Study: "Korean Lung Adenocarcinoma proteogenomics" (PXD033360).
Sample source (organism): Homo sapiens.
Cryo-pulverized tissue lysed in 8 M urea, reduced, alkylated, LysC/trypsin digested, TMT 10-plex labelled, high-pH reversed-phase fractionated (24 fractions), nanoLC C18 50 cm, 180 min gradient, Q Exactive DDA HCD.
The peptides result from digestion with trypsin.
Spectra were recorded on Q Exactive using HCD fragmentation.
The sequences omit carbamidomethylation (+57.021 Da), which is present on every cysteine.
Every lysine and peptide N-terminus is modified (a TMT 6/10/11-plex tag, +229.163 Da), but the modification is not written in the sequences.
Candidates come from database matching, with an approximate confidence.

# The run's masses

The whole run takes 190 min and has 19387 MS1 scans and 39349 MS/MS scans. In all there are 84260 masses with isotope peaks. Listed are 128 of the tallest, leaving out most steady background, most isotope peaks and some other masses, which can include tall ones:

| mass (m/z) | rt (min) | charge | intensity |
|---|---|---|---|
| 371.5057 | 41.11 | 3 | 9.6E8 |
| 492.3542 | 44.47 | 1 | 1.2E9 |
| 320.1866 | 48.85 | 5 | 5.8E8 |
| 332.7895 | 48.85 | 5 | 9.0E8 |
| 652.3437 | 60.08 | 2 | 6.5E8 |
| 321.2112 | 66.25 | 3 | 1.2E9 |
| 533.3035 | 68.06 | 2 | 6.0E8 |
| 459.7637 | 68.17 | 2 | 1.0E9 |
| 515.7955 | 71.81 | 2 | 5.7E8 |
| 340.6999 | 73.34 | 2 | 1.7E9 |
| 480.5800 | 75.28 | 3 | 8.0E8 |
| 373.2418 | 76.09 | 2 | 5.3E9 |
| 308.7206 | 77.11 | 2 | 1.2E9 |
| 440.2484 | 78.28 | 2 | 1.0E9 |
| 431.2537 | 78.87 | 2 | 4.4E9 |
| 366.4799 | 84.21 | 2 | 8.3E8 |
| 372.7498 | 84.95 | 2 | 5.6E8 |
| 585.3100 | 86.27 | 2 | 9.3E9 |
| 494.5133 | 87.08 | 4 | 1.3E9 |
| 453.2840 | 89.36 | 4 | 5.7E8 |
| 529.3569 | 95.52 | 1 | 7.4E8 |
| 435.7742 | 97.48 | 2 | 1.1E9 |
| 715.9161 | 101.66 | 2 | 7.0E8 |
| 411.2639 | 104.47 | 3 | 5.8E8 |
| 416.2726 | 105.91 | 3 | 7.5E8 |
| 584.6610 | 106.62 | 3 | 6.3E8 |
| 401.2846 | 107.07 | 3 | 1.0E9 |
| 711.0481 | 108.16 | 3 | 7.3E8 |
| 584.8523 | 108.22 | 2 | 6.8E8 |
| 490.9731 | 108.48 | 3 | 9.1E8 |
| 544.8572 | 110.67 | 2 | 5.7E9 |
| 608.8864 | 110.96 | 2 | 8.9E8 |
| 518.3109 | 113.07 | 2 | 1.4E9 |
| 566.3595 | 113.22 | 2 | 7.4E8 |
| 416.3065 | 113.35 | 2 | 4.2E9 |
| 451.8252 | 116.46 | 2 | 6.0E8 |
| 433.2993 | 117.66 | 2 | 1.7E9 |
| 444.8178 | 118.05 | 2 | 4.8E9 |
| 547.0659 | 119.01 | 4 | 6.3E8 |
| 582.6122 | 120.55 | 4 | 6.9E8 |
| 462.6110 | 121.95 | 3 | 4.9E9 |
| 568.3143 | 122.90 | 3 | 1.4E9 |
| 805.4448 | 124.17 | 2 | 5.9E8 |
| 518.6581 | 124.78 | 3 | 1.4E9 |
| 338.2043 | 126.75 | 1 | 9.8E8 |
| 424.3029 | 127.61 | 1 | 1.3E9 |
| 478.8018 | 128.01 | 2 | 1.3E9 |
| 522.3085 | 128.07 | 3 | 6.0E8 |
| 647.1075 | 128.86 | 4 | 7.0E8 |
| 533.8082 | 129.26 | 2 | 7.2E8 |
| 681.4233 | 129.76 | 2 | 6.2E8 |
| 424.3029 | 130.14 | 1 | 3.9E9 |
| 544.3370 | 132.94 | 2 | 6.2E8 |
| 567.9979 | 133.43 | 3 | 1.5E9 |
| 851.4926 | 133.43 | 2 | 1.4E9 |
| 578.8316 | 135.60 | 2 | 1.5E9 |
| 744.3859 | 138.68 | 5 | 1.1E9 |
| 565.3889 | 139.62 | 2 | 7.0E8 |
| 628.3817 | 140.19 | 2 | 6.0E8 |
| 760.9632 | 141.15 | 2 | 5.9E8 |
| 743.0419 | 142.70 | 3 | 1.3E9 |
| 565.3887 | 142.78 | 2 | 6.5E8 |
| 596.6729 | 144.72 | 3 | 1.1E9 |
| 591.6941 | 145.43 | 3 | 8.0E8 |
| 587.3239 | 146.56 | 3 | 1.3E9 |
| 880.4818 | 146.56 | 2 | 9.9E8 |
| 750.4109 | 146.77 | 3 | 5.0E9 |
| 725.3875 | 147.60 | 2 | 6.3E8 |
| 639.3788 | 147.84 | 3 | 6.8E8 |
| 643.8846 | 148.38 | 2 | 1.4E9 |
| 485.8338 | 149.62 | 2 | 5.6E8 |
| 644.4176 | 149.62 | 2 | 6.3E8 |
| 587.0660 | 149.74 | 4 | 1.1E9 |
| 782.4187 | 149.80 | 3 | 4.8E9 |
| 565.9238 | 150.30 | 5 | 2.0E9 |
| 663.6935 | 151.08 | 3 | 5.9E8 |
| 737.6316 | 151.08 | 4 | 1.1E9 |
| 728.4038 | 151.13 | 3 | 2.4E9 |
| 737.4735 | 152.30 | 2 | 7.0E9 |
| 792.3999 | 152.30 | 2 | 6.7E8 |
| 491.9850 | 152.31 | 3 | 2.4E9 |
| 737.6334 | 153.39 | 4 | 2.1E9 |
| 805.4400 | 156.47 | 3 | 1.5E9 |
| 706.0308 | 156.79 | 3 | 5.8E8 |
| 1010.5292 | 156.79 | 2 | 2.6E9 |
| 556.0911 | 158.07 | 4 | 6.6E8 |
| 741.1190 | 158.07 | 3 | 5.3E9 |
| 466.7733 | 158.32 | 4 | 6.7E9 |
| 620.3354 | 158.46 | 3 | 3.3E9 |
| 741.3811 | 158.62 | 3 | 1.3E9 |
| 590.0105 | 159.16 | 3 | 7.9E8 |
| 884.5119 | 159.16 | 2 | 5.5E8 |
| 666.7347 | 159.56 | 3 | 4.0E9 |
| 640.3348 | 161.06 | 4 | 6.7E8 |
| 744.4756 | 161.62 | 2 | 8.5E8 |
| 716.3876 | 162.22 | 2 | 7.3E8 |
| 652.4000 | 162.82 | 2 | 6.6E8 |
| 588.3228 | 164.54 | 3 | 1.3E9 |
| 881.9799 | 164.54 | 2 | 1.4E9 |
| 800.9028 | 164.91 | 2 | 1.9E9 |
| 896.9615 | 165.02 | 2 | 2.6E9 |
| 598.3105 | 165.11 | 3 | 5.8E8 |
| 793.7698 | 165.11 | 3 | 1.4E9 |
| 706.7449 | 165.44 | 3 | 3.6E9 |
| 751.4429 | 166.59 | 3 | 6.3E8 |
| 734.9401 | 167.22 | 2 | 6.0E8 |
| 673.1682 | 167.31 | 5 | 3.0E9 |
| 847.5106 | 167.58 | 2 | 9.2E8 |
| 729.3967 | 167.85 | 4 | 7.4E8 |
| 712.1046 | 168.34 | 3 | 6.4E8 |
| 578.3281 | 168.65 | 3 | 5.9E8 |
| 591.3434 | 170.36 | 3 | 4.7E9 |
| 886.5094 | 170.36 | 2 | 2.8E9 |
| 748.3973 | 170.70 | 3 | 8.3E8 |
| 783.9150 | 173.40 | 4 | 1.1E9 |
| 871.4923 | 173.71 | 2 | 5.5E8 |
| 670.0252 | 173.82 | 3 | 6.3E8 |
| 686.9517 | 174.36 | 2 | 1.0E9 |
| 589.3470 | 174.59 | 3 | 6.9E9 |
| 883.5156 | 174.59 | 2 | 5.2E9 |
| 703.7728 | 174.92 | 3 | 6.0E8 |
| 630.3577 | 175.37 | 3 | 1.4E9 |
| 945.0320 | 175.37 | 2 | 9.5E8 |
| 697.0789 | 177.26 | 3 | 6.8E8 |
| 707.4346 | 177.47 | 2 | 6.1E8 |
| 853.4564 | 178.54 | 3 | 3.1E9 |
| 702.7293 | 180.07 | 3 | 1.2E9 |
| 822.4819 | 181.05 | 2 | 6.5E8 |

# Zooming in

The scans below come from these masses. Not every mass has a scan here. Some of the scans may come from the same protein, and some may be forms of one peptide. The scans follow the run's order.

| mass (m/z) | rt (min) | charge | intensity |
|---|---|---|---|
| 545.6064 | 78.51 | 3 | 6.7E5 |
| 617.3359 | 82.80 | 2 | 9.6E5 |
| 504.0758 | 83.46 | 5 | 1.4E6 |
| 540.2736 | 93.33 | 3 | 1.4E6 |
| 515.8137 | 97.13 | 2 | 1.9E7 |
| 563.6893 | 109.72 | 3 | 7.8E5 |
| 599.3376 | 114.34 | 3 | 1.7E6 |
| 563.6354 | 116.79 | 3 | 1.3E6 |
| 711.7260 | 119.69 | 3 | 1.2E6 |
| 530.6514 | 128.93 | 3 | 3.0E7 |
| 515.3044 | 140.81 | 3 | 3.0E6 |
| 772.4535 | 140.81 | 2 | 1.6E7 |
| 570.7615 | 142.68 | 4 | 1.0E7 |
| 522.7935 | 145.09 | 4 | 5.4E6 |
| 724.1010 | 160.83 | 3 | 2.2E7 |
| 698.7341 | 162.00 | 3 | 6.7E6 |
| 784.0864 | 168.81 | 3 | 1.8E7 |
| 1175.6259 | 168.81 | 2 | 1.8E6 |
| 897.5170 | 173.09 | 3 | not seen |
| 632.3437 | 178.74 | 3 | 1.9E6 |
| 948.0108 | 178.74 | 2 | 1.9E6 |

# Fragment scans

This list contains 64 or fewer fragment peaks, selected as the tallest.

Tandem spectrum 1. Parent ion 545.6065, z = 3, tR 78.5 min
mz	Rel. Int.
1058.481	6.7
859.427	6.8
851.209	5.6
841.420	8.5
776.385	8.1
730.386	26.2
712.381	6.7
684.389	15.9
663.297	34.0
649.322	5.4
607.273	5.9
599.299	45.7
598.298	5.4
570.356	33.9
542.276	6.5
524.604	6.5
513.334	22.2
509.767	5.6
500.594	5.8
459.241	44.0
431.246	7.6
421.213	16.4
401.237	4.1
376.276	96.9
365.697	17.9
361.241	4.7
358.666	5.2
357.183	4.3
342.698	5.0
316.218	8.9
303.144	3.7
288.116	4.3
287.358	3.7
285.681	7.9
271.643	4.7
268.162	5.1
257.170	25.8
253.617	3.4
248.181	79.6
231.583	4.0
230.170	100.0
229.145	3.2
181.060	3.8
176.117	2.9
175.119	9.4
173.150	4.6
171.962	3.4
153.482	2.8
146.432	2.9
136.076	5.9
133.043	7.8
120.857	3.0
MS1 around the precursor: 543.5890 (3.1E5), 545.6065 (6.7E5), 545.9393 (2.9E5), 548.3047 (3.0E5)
Ions assigned:
230.170  tag ion
376.276  y1
599.299  b4-64
459.241  b2
663.297  b4
570.356  y3
730.386  y4
257.170  y2(2+)
513.334  y2
365.697  y4(2+)
421.213  y5-18(2+)
316.218  a1
841.420  y5-18
776.385  b5
285.681  y3(2+)
133.043  Imm-C(cam)
431.246  a2
859.427  y5
712.381  y4-18
1058.481  b8-64
542.276  b3-64
357.183  y4-17(2+)
Matches:
- NDM[Oxidation]GLECGHK [99%]

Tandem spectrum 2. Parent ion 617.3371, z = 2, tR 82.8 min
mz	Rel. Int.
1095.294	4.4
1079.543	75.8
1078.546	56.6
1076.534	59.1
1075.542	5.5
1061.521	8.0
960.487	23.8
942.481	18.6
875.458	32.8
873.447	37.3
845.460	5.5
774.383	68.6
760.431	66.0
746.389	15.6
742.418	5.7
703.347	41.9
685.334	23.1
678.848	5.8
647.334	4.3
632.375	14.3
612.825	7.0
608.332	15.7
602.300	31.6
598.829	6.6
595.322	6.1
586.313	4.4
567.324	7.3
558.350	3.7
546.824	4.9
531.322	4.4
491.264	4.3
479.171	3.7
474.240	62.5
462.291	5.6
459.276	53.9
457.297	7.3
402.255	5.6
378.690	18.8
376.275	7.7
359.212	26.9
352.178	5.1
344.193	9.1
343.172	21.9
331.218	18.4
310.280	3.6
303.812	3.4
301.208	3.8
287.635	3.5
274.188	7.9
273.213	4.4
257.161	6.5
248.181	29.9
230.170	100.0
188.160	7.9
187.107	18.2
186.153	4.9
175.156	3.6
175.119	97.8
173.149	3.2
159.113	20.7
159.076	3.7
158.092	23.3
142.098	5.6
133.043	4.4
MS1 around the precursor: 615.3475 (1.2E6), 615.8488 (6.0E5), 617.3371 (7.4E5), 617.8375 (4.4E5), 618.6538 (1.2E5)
Ions assigned:
230.170  tag ion
175.119  y1
774.383  b5
760.431  y7
474.240  b2
703.347  b4
873.447  b6
875.458  y8
602.300  b3
359.212  b1
960.487  b7
158.092  y1-17
685.334  b4-18
159.113  internal VS-28
942.481  b7-18
331.218  a1
187.107  internal VS
608.332  precursor-18(2+)
746.389  a5
632.375  y6
344.193  y3-17
274.188  y2
257.161  y2-17
742.418  y7-18
845.460  a6
531.322  y5
Matches:
- EDQTAVSVR [99%]

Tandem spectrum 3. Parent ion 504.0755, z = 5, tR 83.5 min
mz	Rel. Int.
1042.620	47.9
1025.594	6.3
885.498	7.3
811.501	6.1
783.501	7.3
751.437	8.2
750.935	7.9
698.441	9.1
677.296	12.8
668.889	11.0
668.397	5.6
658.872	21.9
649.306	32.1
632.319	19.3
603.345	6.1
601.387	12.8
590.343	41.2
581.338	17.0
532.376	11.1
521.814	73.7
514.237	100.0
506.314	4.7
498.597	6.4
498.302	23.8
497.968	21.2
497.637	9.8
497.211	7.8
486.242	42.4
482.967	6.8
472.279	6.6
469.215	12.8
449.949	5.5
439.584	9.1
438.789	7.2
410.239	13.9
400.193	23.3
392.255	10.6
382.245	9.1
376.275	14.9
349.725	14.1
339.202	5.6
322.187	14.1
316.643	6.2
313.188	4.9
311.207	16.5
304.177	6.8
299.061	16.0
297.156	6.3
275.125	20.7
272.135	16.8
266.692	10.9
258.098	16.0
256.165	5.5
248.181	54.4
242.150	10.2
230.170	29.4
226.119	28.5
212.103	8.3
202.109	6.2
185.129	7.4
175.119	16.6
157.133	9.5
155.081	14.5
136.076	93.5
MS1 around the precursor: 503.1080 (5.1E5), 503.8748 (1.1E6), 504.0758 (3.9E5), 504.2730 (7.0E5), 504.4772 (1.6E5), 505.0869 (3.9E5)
Ions assigned: no assignments
Matches: none found

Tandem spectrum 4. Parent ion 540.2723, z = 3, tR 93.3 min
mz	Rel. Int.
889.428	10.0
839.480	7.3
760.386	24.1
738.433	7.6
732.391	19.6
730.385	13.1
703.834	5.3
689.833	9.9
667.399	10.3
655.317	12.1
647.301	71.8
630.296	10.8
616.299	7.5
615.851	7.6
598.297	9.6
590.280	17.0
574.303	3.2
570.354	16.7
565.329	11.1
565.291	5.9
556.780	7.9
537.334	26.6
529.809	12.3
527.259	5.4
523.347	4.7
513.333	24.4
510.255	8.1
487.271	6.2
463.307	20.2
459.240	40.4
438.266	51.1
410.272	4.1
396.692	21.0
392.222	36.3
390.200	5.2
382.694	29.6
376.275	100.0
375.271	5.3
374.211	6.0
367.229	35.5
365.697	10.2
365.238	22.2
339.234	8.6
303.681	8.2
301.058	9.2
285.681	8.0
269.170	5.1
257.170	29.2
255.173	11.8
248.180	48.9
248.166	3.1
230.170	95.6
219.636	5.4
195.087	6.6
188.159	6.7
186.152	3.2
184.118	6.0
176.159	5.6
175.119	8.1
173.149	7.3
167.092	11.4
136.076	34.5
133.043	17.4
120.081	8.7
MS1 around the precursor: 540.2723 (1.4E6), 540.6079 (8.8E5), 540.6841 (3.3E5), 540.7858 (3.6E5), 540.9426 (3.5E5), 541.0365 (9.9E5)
Relative to scan 1, this peptide measures about 16.00 Da lighter. Shared peaks include scan 1's b2, y1, y2, y2(2+), y3, y3(2+), y4 and y4(2+). Shifted by that mass: that scan's b4 to 647.301, b5 to 760.386.
Ions assigned:
376.275  y1
230.170  tag ion
647.301  b4
459.240  b2
257.170  y2(2+)
513.333  y2
760.386  b5
732.391  a5
133.043  Imm-C(cam)
590.280  b3
570.354  y3
730.385  y4
365.697  y4(2+)
889.428  b6
285.681  y3(2+)
Matches:
- NDMGLECGHK [99%]

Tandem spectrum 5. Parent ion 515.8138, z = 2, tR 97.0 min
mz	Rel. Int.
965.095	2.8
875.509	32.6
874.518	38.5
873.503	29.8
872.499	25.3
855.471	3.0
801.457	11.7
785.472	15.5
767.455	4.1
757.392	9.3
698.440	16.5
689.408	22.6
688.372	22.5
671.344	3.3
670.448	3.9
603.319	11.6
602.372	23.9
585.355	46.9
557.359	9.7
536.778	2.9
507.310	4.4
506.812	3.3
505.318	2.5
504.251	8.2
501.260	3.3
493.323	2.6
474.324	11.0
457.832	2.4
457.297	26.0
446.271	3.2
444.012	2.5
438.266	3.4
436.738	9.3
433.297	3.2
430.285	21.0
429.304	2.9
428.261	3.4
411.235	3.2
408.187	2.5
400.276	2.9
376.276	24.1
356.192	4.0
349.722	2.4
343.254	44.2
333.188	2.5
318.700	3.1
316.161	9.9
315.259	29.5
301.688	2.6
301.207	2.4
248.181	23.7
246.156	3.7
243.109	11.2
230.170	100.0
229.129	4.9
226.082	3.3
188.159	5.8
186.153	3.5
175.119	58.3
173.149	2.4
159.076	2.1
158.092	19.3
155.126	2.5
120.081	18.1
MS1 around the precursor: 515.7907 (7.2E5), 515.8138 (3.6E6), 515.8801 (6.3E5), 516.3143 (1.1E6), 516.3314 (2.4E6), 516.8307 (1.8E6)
Ions assigned:
230.170  tag ion
175.119  y1
585.355  b3
343.254  b1
315.259  a1
457.297  b2
688.372  y6
158.092  y1-17
698.440  b4
785.472  b5
316.161  y3-17
557.359  a3
229.129  y2-17
767.455  b5-18
356.192  internal NQL
670.448  a4
246.156  y2
428.261  y4-18
506.812  precursor-18(2+)
671.344  y6-17
446.271  y4
429.304  a2
333.188  y3
Matches:
- INQLSAR [99%]

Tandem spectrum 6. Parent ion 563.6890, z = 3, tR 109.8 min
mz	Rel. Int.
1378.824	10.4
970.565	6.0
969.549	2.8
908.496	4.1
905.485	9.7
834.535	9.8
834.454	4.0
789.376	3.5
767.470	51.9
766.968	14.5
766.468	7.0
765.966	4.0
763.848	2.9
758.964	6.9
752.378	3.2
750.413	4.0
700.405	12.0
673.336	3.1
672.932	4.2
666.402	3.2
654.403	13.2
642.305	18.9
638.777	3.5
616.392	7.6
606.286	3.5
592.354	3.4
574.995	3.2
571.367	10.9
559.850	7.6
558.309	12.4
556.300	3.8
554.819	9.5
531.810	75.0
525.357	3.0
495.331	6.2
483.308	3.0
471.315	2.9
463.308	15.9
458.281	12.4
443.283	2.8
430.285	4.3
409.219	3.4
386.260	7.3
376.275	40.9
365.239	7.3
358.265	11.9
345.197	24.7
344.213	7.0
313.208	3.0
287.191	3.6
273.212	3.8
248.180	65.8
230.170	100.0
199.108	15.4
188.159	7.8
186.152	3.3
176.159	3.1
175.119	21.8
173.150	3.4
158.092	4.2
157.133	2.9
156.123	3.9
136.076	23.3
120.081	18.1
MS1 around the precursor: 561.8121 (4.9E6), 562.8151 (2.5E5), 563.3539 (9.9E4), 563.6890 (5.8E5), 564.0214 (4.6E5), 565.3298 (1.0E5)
Ions assigned:
230.170  tag ion
376.275  y1
345.197  b1
458.281  b2
700.405  b4
358.265  y1-18
571.367  b3
616.392  y7(2+)
559.850  y6(2+)
495.331  y5(2+)
430.285  a2
672.932  y8(2+)
Matches:
- DLLEGQAKK [98%]

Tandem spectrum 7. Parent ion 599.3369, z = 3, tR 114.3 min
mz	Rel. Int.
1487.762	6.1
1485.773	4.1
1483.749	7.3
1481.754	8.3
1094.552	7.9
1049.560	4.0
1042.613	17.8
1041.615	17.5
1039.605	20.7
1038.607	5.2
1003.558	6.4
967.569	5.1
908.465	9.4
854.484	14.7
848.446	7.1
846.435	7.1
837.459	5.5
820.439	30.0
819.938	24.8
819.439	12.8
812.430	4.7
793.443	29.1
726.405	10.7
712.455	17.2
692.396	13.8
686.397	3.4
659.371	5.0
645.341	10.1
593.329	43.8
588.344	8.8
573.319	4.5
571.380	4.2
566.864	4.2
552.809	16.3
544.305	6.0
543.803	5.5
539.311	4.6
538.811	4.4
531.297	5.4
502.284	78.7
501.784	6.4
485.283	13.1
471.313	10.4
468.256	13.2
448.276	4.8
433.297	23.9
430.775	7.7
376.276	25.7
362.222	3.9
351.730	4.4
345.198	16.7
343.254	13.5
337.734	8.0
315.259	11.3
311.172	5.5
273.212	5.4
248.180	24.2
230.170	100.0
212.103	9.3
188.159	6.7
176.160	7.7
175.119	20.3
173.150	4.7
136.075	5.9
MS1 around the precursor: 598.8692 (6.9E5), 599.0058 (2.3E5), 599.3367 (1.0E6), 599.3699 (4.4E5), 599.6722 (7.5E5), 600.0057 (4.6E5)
Ions assigned:
230.170  tag ion
502.284  b4(2+)
593.329  y3
793.443  y5
376.276  y1
433.297  y2
345.198  b1
552.809  b5(2+)
692.396  y4
726.405  y8(2+)
908.465  y6
1094.552  y7
1003.558  b4
544.305  b5-18(2+) 13C
543.803  b5-18(2+)
659.371  internal KWD
351.730  b2(2+)
Matches:
- DKWDTVCGK [99%]

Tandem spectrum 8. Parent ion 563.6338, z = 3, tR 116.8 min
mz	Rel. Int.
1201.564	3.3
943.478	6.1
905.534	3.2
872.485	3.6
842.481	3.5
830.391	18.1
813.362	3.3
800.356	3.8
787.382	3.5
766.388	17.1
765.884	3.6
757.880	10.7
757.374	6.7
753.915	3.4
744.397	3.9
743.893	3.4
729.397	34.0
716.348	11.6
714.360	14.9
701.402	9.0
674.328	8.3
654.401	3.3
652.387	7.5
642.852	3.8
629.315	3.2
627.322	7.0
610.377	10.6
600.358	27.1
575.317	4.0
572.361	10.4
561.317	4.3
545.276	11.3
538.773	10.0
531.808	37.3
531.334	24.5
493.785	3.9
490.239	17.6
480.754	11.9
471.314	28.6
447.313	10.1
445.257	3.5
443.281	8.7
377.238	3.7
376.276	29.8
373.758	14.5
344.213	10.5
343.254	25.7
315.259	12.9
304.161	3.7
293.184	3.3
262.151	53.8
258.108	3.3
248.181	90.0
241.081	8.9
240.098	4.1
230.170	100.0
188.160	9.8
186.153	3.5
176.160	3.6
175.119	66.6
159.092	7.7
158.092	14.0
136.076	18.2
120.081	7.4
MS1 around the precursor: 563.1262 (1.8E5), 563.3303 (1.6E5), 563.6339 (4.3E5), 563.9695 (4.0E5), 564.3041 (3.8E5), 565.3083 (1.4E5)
Ions assigned:
230.170  tag ion
175.119  y1
729.397  b4
471.314  b2
600.358  b3
343.254  b1
830.391  y6-17
490.239  y3
158.092  y1-17
315.259  a1
480.754  y7(2+)
716.348  y5-17
545.276  y8(2+)
572.361  a3
701.402  a4
159.092  Imm-W
943.478  y7-17
304.161  y2
842.481  b5
1201.564  y9-17
629.315  y4-17
Matches:
- IQEELNSRWER [99%]

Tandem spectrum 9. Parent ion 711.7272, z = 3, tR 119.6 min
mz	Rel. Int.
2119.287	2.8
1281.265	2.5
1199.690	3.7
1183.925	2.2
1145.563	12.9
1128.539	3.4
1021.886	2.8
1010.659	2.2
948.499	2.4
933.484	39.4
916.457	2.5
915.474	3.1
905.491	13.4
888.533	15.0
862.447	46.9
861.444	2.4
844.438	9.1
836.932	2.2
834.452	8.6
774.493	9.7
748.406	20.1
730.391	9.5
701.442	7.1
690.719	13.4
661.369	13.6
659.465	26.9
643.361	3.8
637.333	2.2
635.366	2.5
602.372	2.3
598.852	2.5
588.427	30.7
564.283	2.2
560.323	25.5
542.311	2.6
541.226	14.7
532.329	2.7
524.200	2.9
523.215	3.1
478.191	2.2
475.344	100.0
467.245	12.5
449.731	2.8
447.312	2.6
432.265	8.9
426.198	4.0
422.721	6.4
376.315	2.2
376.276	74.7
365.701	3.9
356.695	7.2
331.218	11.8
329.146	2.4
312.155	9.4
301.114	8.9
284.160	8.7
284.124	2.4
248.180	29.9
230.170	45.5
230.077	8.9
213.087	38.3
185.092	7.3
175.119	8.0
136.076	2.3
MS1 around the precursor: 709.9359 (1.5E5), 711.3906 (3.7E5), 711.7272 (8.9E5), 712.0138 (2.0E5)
Ions assigned:
475.344  y2
376.276  y1
862.447  b6
230.170  tag ion
933.484  b7
213.087  internal PD
588.427  y3
659.465  y4
560.323  b3
748.406  b5
888.533  y6
541.226  internal PDVND
661.369  b4
905.491  a7
1145.563  b9
331.218  b1
774.493  y5
730.391  b5-18
312.155  internal PDV
844.438  b6-18
301.114  internal NDA
230.077  internal ND
432.265  b2
834.452  a6
185.092  internal PD-28
426.198  internal PDVN
643.361  b4-18
1199.690  y9
1128.539  b9-17
915.474  b7-18
532.329  a3
542.311  b3-18
916.457  b7-17
284.124  internal APD
329.146  internal DVN
Matches:
- TTQTSNAPDVNDAIVK at M+1 [99%]

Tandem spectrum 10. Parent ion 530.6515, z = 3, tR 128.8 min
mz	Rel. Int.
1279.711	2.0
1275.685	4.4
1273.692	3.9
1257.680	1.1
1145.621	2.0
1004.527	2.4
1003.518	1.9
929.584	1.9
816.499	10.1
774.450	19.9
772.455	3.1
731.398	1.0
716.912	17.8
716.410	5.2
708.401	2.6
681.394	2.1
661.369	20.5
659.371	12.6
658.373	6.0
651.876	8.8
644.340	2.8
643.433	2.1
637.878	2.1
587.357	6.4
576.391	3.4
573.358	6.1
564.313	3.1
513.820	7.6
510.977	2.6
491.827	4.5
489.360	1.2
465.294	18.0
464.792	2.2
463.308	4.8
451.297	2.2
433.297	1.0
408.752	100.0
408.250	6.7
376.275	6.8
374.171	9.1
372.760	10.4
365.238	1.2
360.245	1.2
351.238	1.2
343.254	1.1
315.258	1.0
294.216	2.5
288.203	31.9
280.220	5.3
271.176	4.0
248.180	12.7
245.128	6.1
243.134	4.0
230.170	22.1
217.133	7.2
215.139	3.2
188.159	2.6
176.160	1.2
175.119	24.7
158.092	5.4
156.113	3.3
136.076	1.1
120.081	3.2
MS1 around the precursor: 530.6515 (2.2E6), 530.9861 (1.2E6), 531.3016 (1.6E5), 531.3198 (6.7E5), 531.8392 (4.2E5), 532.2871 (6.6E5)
Ions assigned:
408.752  b3(2+)
288.203  y2
175.119  y1
230.170  tag ion
661.369  y5
774.450  y6
465.294  b4(2+)
816.499  b3
374.171  internal PFE
651.876  b7(2+)
513.820  b5(2+)
217.133  internal PF-28
587.357  b6(2+)
245.128  internal PF
158.092  y1-17
243.134  internal EL
271.176  y2-17
120.081  Imm-F
215.139  internal EL-28
564.313  y4
644.340  y5-17
294.216  b1(2+)
1004.527  y8 13C
1003.518  y8
929.584  b4
351.238  b2(2+)
Matches:
- KNDIPFELR [99%]

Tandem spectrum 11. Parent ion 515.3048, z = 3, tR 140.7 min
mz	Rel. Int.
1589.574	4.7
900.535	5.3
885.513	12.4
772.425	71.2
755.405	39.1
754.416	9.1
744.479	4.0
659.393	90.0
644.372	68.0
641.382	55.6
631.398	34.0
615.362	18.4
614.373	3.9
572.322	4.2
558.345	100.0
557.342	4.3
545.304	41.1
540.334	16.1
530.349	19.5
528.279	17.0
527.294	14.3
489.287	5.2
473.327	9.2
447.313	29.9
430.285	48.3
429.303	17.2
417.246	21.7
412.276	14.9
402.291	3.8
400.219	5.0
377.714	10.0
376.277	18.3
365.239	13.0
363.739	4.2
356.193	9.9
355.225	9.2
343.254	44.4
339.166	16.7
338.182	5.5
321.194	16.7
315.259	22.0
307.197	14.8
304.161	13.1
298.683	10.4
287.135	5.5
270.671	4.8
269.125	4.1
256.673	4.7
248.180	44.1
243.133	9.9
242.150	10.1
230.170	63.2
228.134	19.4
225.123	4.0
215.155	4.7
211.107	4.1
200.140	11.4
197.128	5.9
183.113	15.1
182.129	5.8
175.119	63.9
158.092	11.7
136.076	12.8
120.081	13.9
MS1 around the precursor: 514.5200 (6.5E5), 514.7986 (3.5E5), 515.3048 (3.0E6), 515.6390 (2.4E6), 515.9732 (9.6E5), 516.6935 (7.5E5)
Ions assigned:
558.345  b3
659.393  b4
772.425  y6
644.372  y5
175.119  y1
230.170  tag ion
641.382  b4-18
430.285  b2
343.254  b1
545.304  y4
755.405  y6-17
631.398  a4
315.259  a1
417.246  y3
530.349  a3
228.134  internal QV
528.279  y4-17
540.334  b3-18
412.276  b2-18
527.294  y4-18
304.161  y2
885.513  y7
158.092  y1-17
200.140  internal QV-28
242.150  internal LQ
377.714  y6-18(2+)
243.133  internal LE
356.193  internal QVQ
754.416  y6-18
287.135  y2-17
900.535  b6
400.219  y3-17
225.123  internal LE-18
402.291  a2
Matches:
- LSQTLQVQLER [99%]

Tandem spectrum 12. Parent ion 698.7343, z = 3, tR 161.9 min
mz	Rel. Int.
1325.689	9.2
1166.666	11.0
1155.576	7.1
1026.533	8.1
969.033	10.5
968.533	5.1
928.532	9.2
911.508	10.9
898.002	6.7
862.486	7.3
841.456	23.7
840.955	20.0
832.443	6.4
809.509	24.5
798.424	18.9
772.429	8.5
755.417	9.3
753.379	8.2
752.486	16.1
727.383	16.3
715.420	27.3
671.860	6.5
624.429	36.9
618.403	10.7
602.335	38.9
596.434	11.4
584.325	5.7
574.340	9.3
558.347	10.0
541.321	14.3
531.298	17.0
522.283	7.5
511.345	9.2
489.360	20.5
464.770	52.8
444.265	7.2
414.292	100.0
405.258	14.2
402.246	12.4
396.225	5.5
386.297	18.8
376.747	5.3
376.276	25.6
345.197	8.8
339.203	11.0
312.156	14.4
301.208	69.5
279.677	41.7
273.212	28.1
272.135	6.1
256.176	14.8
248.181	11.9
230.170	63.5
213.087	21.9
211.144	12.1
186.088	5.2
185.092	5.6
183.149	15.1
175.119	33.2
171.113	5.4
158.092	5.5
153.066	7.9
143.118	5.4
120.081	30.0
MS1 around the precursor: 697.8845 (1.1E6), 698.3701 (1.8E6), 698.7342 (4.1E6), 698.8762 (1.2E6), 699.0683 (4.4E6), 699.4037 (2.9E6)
Ions assigned:
414.292  b2
301.208  b1
230.170  tag ion
464.770  y8(2+)
279.677  y4(2+)
624.429  b4
175.119  y1
273.212  a1
809.509  b6
841.456  y15(2+) 13C
840.955  y15(2+)
798.424  y7-17
386.297  a2
727.383  y6-17
752.486  b5
183.149  internal LP-28
541.321  y4-17
402.246  y3
211.144  internal LP
596.434  a4
339.203  internal PLQ
1166.666  b9
911.508  y8-17
558.347  y4
928.532  y8
1325.689  y12-17
511.345  b3
1026.533  y9-17
522.283  y9(2+)
1155.576  y10-17
671.860  y12(2+)
832.443  y15-17(2+)
272.135  y2-17
396.225  internal PLQG
158.092  y1-17
171.113  internal GL
143.118  internal GL-28
186.088  internal QG
Matches:
- ALPLQGLEDLAADRINR [99%]

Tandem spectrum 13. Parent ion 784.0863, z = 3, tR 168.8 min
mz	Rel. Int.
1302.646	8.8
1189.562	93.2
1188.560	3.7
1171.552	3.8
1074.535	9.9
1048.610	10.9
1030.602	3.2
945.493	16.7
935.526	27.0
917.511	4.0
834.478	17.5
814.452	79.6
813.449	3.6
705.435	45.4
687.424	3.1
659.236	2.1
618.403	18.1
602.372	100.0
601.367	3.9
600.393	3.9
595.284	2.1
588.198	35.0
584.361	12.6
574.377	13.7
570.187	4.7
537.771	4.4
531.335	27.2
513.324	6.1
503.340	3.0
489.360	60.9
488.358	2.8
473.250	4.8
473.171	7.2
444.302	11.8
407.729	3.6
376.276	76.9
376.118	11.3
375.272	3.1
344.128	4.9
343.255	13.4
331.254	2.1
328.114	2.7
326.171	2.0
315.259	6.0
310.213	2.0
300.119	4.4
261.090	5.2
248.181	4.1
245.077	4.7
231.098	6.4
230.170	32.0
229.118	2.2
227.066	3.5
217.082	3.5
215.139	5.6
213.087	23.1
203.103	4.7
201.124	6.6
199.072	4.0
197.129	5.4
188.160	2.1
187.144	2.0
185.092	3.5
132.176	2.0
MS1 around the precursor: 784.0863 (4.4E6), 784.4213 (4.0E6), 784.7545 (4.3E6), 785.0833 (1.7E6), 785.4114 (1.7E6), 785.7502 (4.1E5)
Ions assigned:
602.372  b4
1189.562  b9
814.452  b6
376.276  y1
489.360  y2
705.435  y4
588.198  internal PDMED
230.170  tag ion
531.335  b3
935.526  y6
213.087  internal PD
618.403  y3
834.478  y5
945.493  b7
574.377  a4
343.255  b1
584.361  b4-18
444.302  b2
376.118  internal DME
1048.610  y7
1074.535  b8
1302.646  b10
473.171  internal PDME
201.124  internal DI-28
231.098  internal TE
513.324  b3-18
315.259  a1
215.139  internal LT
197.129  internal LT-18
261.090  internal ME
344.128  internal PDM
203.103  internal TE-28
245.077  internal ED
917.511  y6-18
199.072  internal ES-18
600.393  y3-18
1171.552  b9-18
217.082  internal ES
185.092  internal PD-28
227.066  internal ED-18
1030.602  y7-18
687.424  y4-18
503.340  a3
229.118  internal DI
187.144  internal LT-28
Matches:
- ITSAPDMEDILTESEIK [99%]

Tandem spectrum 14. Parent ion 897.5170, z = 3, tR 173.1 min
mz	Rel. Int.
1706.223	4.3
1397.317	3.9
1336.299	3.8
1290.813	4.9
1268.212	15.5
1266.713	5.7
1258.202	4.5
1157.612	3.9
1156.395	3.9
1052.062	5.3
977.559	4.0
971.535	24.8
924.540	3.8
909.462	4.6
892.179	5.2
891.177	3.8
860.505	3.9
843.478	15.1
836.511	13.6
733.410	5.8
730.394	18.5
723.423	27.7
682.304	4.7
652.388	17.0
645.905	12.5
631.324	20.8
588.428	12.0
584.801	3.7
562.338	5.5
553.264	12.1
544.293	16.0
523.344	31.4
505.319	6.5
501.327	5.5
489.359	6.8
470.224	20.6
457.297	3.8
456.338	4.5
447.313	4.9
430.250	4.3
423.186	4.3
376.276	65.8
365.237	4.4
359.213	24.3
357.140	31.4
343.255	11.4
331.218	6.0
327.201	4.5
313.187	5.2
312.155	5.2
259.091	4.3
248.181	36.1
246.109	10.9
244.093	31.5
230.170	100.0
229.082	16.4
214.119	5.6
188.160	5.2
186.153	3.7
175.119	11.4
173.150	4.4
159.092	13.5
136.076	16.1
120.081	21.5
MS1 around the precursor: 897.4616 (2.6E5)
Ions assigned:
230.170  tag ion
376.276  y1
971.535  b7
359.213  b1
631.324  b4
730.394  b5
544.293  b3
843.478  b6
159.092  Imm-W
645.905  y7(2+)
588.428  y3
489.359  y2
331.218  a1
1290.813  y7
430.250  b2
1157.612  b8
891.177  precursor-18(3+)
Matches:
- EANSVLQWLESKEEVLK at M+1 [99%]

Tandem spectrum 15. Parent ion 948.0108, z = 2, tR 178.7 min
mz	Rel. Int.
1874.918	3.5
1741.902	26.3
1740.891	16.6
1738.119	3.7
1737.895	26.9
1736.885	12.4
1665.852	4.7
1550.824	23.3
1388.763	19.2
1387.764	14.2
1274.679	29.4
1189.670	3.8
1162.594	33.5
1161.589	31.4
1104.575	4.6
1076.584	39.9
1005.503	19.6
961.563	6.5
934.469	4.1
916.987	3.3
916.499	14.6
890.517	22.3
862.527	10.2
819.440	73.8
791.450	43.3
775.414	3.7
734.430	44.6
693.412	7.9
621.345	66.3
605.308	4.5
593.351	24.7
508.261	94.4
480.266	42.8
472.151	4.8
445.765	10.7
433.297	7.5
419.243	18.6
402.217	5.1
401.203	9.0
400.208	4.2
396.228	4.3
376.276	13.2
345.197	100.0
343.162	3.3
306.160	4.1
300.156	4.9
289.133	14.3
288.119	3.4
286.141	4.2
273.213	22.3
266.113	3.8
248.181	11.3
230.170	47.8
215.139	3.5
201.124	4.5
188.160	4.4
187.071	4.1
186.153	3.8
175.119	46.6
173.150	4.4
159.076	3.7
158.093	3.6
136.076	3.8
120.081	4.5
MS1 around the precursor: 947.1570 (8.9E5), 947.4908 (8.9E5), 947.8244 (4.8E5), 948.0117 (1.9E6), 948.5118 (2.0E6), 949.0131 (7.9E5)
Ions assigned:
345.197  b1
508.261  b2
819.440  y7
621.345  b3
230.170  tag ion
175.119  y1
734.430  b4
791.450  b5
480.266  a2
1076.584  b8
1162.594  y11 13C
1161.589  y11
1274.679  y12
593.351  a3
1550.824  y14
890.517  b6
1005.503  y9
1388.763  y13 13C
419.243  y3
289.133  y2-17
1387.764  y13
862.527  a6
401.203  internal ADLT
961.563  b7
402.217  y3-17
300.156  internal ADL
1104.575  y10
605.308  y5
286.141  internal VAD
306.160  y2
934.469  y8
187.071  internal AD
1189.670  b9
136.076  Imm-Y
159.076  internal TG
158.093  y1-17
215.139  internal LT
288.119  internal TGE
343.162  internal GVAD
Matches:
- DYLLGVADLTGELMR [99%]

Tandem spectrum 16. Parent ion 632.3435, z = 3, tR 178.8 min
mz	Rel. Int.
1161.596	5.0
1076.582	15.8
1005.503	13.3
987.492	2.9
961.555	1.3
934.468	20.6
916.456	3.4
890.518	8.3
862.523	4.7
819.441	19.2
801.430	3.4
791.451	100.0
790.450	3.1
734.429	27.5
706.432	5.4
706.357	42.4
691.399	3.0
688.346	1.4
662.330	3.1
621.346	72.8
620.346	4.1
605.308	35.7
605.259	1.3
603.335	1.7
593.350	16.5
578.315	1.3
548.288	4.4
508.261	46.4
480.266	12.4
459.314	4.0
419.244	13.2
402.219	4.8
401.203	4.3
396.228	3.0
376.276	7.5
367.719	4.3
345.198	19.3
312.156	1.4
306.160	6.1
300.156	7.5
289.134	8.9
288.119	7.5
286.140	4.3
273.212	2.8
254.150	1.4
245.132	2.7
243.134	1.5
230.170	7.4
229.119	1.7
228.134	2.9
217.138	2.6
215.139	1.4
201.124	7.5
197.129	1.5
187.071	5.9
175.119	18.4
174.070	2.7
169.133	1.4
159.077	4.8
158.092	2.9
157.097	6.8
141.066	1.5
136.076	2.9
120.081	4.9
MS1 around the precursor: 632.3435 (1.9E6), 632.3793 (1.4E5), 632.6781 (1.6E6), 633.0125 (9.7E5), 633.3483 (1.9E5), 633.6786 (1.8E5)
The same neutral mass as scan 15, at another charge and at about the same time. Recurring here: that scan's y1, y2, y3, y5, y7, y8, y9 and y11.
Ions assigned:
791.451  b5
621.346  b3
508.261  b2
706.357  y6
605.308  y5
734.429  b4
934.468  y8
345.198  b1
819.441  y7
175.119  y1
593.350  a3
1076.582  b8
1005.503  y9
419.244  y3
480.266  a2
289.134  y2-17
890.518  b6
201.124  internal DL-28
300.156  internal ADL
288.119  internal TGE
230.170  tag ion
157.097  internal GV
306.160  y2
187.071  internal AD
706.432  a4
1161.596  y11
159.077  internal TG
402.219  y3-17
862.523  a6
548.288  y4
401.203  internal ADLT
286.140  internal VAD
801.430  y7-18
916.456  y8-18
158.092  y1-17
136.076  Imm-Y
228.134  internal GVA
987.492  y9-18
245.132  internal LM
217.138  internal LM-28
229.119  internal DL
603.335  b3-18
141.066  internal TG-18
197.129  internal LT-18
243.134  internal EL
215.139  internal LT
688.346  y6-18
961.555  b7
Matches:
- DYLLGVADLTGELMR [99%]

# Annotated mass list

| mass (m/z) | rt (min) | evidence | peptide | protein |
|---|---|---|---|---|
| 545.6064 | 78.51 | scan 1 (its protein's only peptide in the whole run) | NDM[Oxidation]GLECGHK | SH3PXD2B (rests on one peptide) |
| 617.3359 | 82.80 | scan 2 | EDQTAVSVR | MACF1 |
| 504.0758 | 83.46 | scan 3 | unknown | - |
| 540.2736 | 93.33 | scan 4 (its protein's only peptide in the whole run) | NDMGLECGHK | SH3PXD2B (rests on one peptide) |
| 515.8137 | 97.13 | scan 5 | INQLSAR | MACF1 |
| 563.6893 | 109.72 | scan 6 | DLLEGQAKK | DNAJC19 |
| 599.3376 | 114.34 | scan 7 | DKWDTVCGK | MACF1 |
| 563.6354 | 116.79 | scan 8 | IQEELNSRWER | MACF1 |
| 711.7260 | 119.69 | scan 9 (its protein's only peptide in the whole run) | TTQTSNAPDVNDAIVK at M+1 | BLTP3B (rests on one peptide) |
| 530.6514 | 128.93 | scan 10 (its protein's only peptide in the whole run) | KNDIPFELR | GSTT1 (rests on one peptide) |
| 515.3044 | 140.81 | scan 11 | LSQTLQVQLER | RABEP1 |
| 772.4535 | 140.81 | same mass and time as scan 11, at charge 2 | LSQTLQVQLER | RABEP1 |
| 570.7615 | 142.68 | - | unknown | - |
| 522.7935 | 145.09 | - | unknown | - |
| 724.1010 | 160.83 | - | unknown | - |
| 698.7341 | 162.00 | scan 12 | ALPLQGLEDLAADRINR | MACF1 |
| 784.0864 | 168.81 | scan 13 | ITSAPDMEDILTESEIK | TSNAX |
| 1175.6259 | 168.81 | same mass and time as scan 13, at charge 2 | ITSAPDMEDILTESEIK | TSNAX |
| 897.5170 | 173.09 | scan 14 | EANSVLQWLESKEEVLK at M+1 | MACF1 |
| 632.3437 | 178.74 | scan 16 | DYLLGVADLTGELMR | TSNAX |
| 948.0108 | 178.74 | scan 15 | DYLLGVADLTGELMR | TSNAX |

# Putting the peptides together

- Scans 2, 5, 7, 8, 12 and 14: 6 peptides of Microtubule-actin cross-linking factor 1, isoforms 1/2/3/4/5 (MACF1, Q9UPN3). These scans cover residues 2120-2128, 4473-4489, 4550-4560, 4776-4792, 6640-6648 and 6989-6995 of its 7388 residues.
- Scans 13, 15 and 16: 2 peptides of Translin-associated protein X (TSNAX, Q99598). These scans cover residues 77-93 and 186-200 of its 290 residues.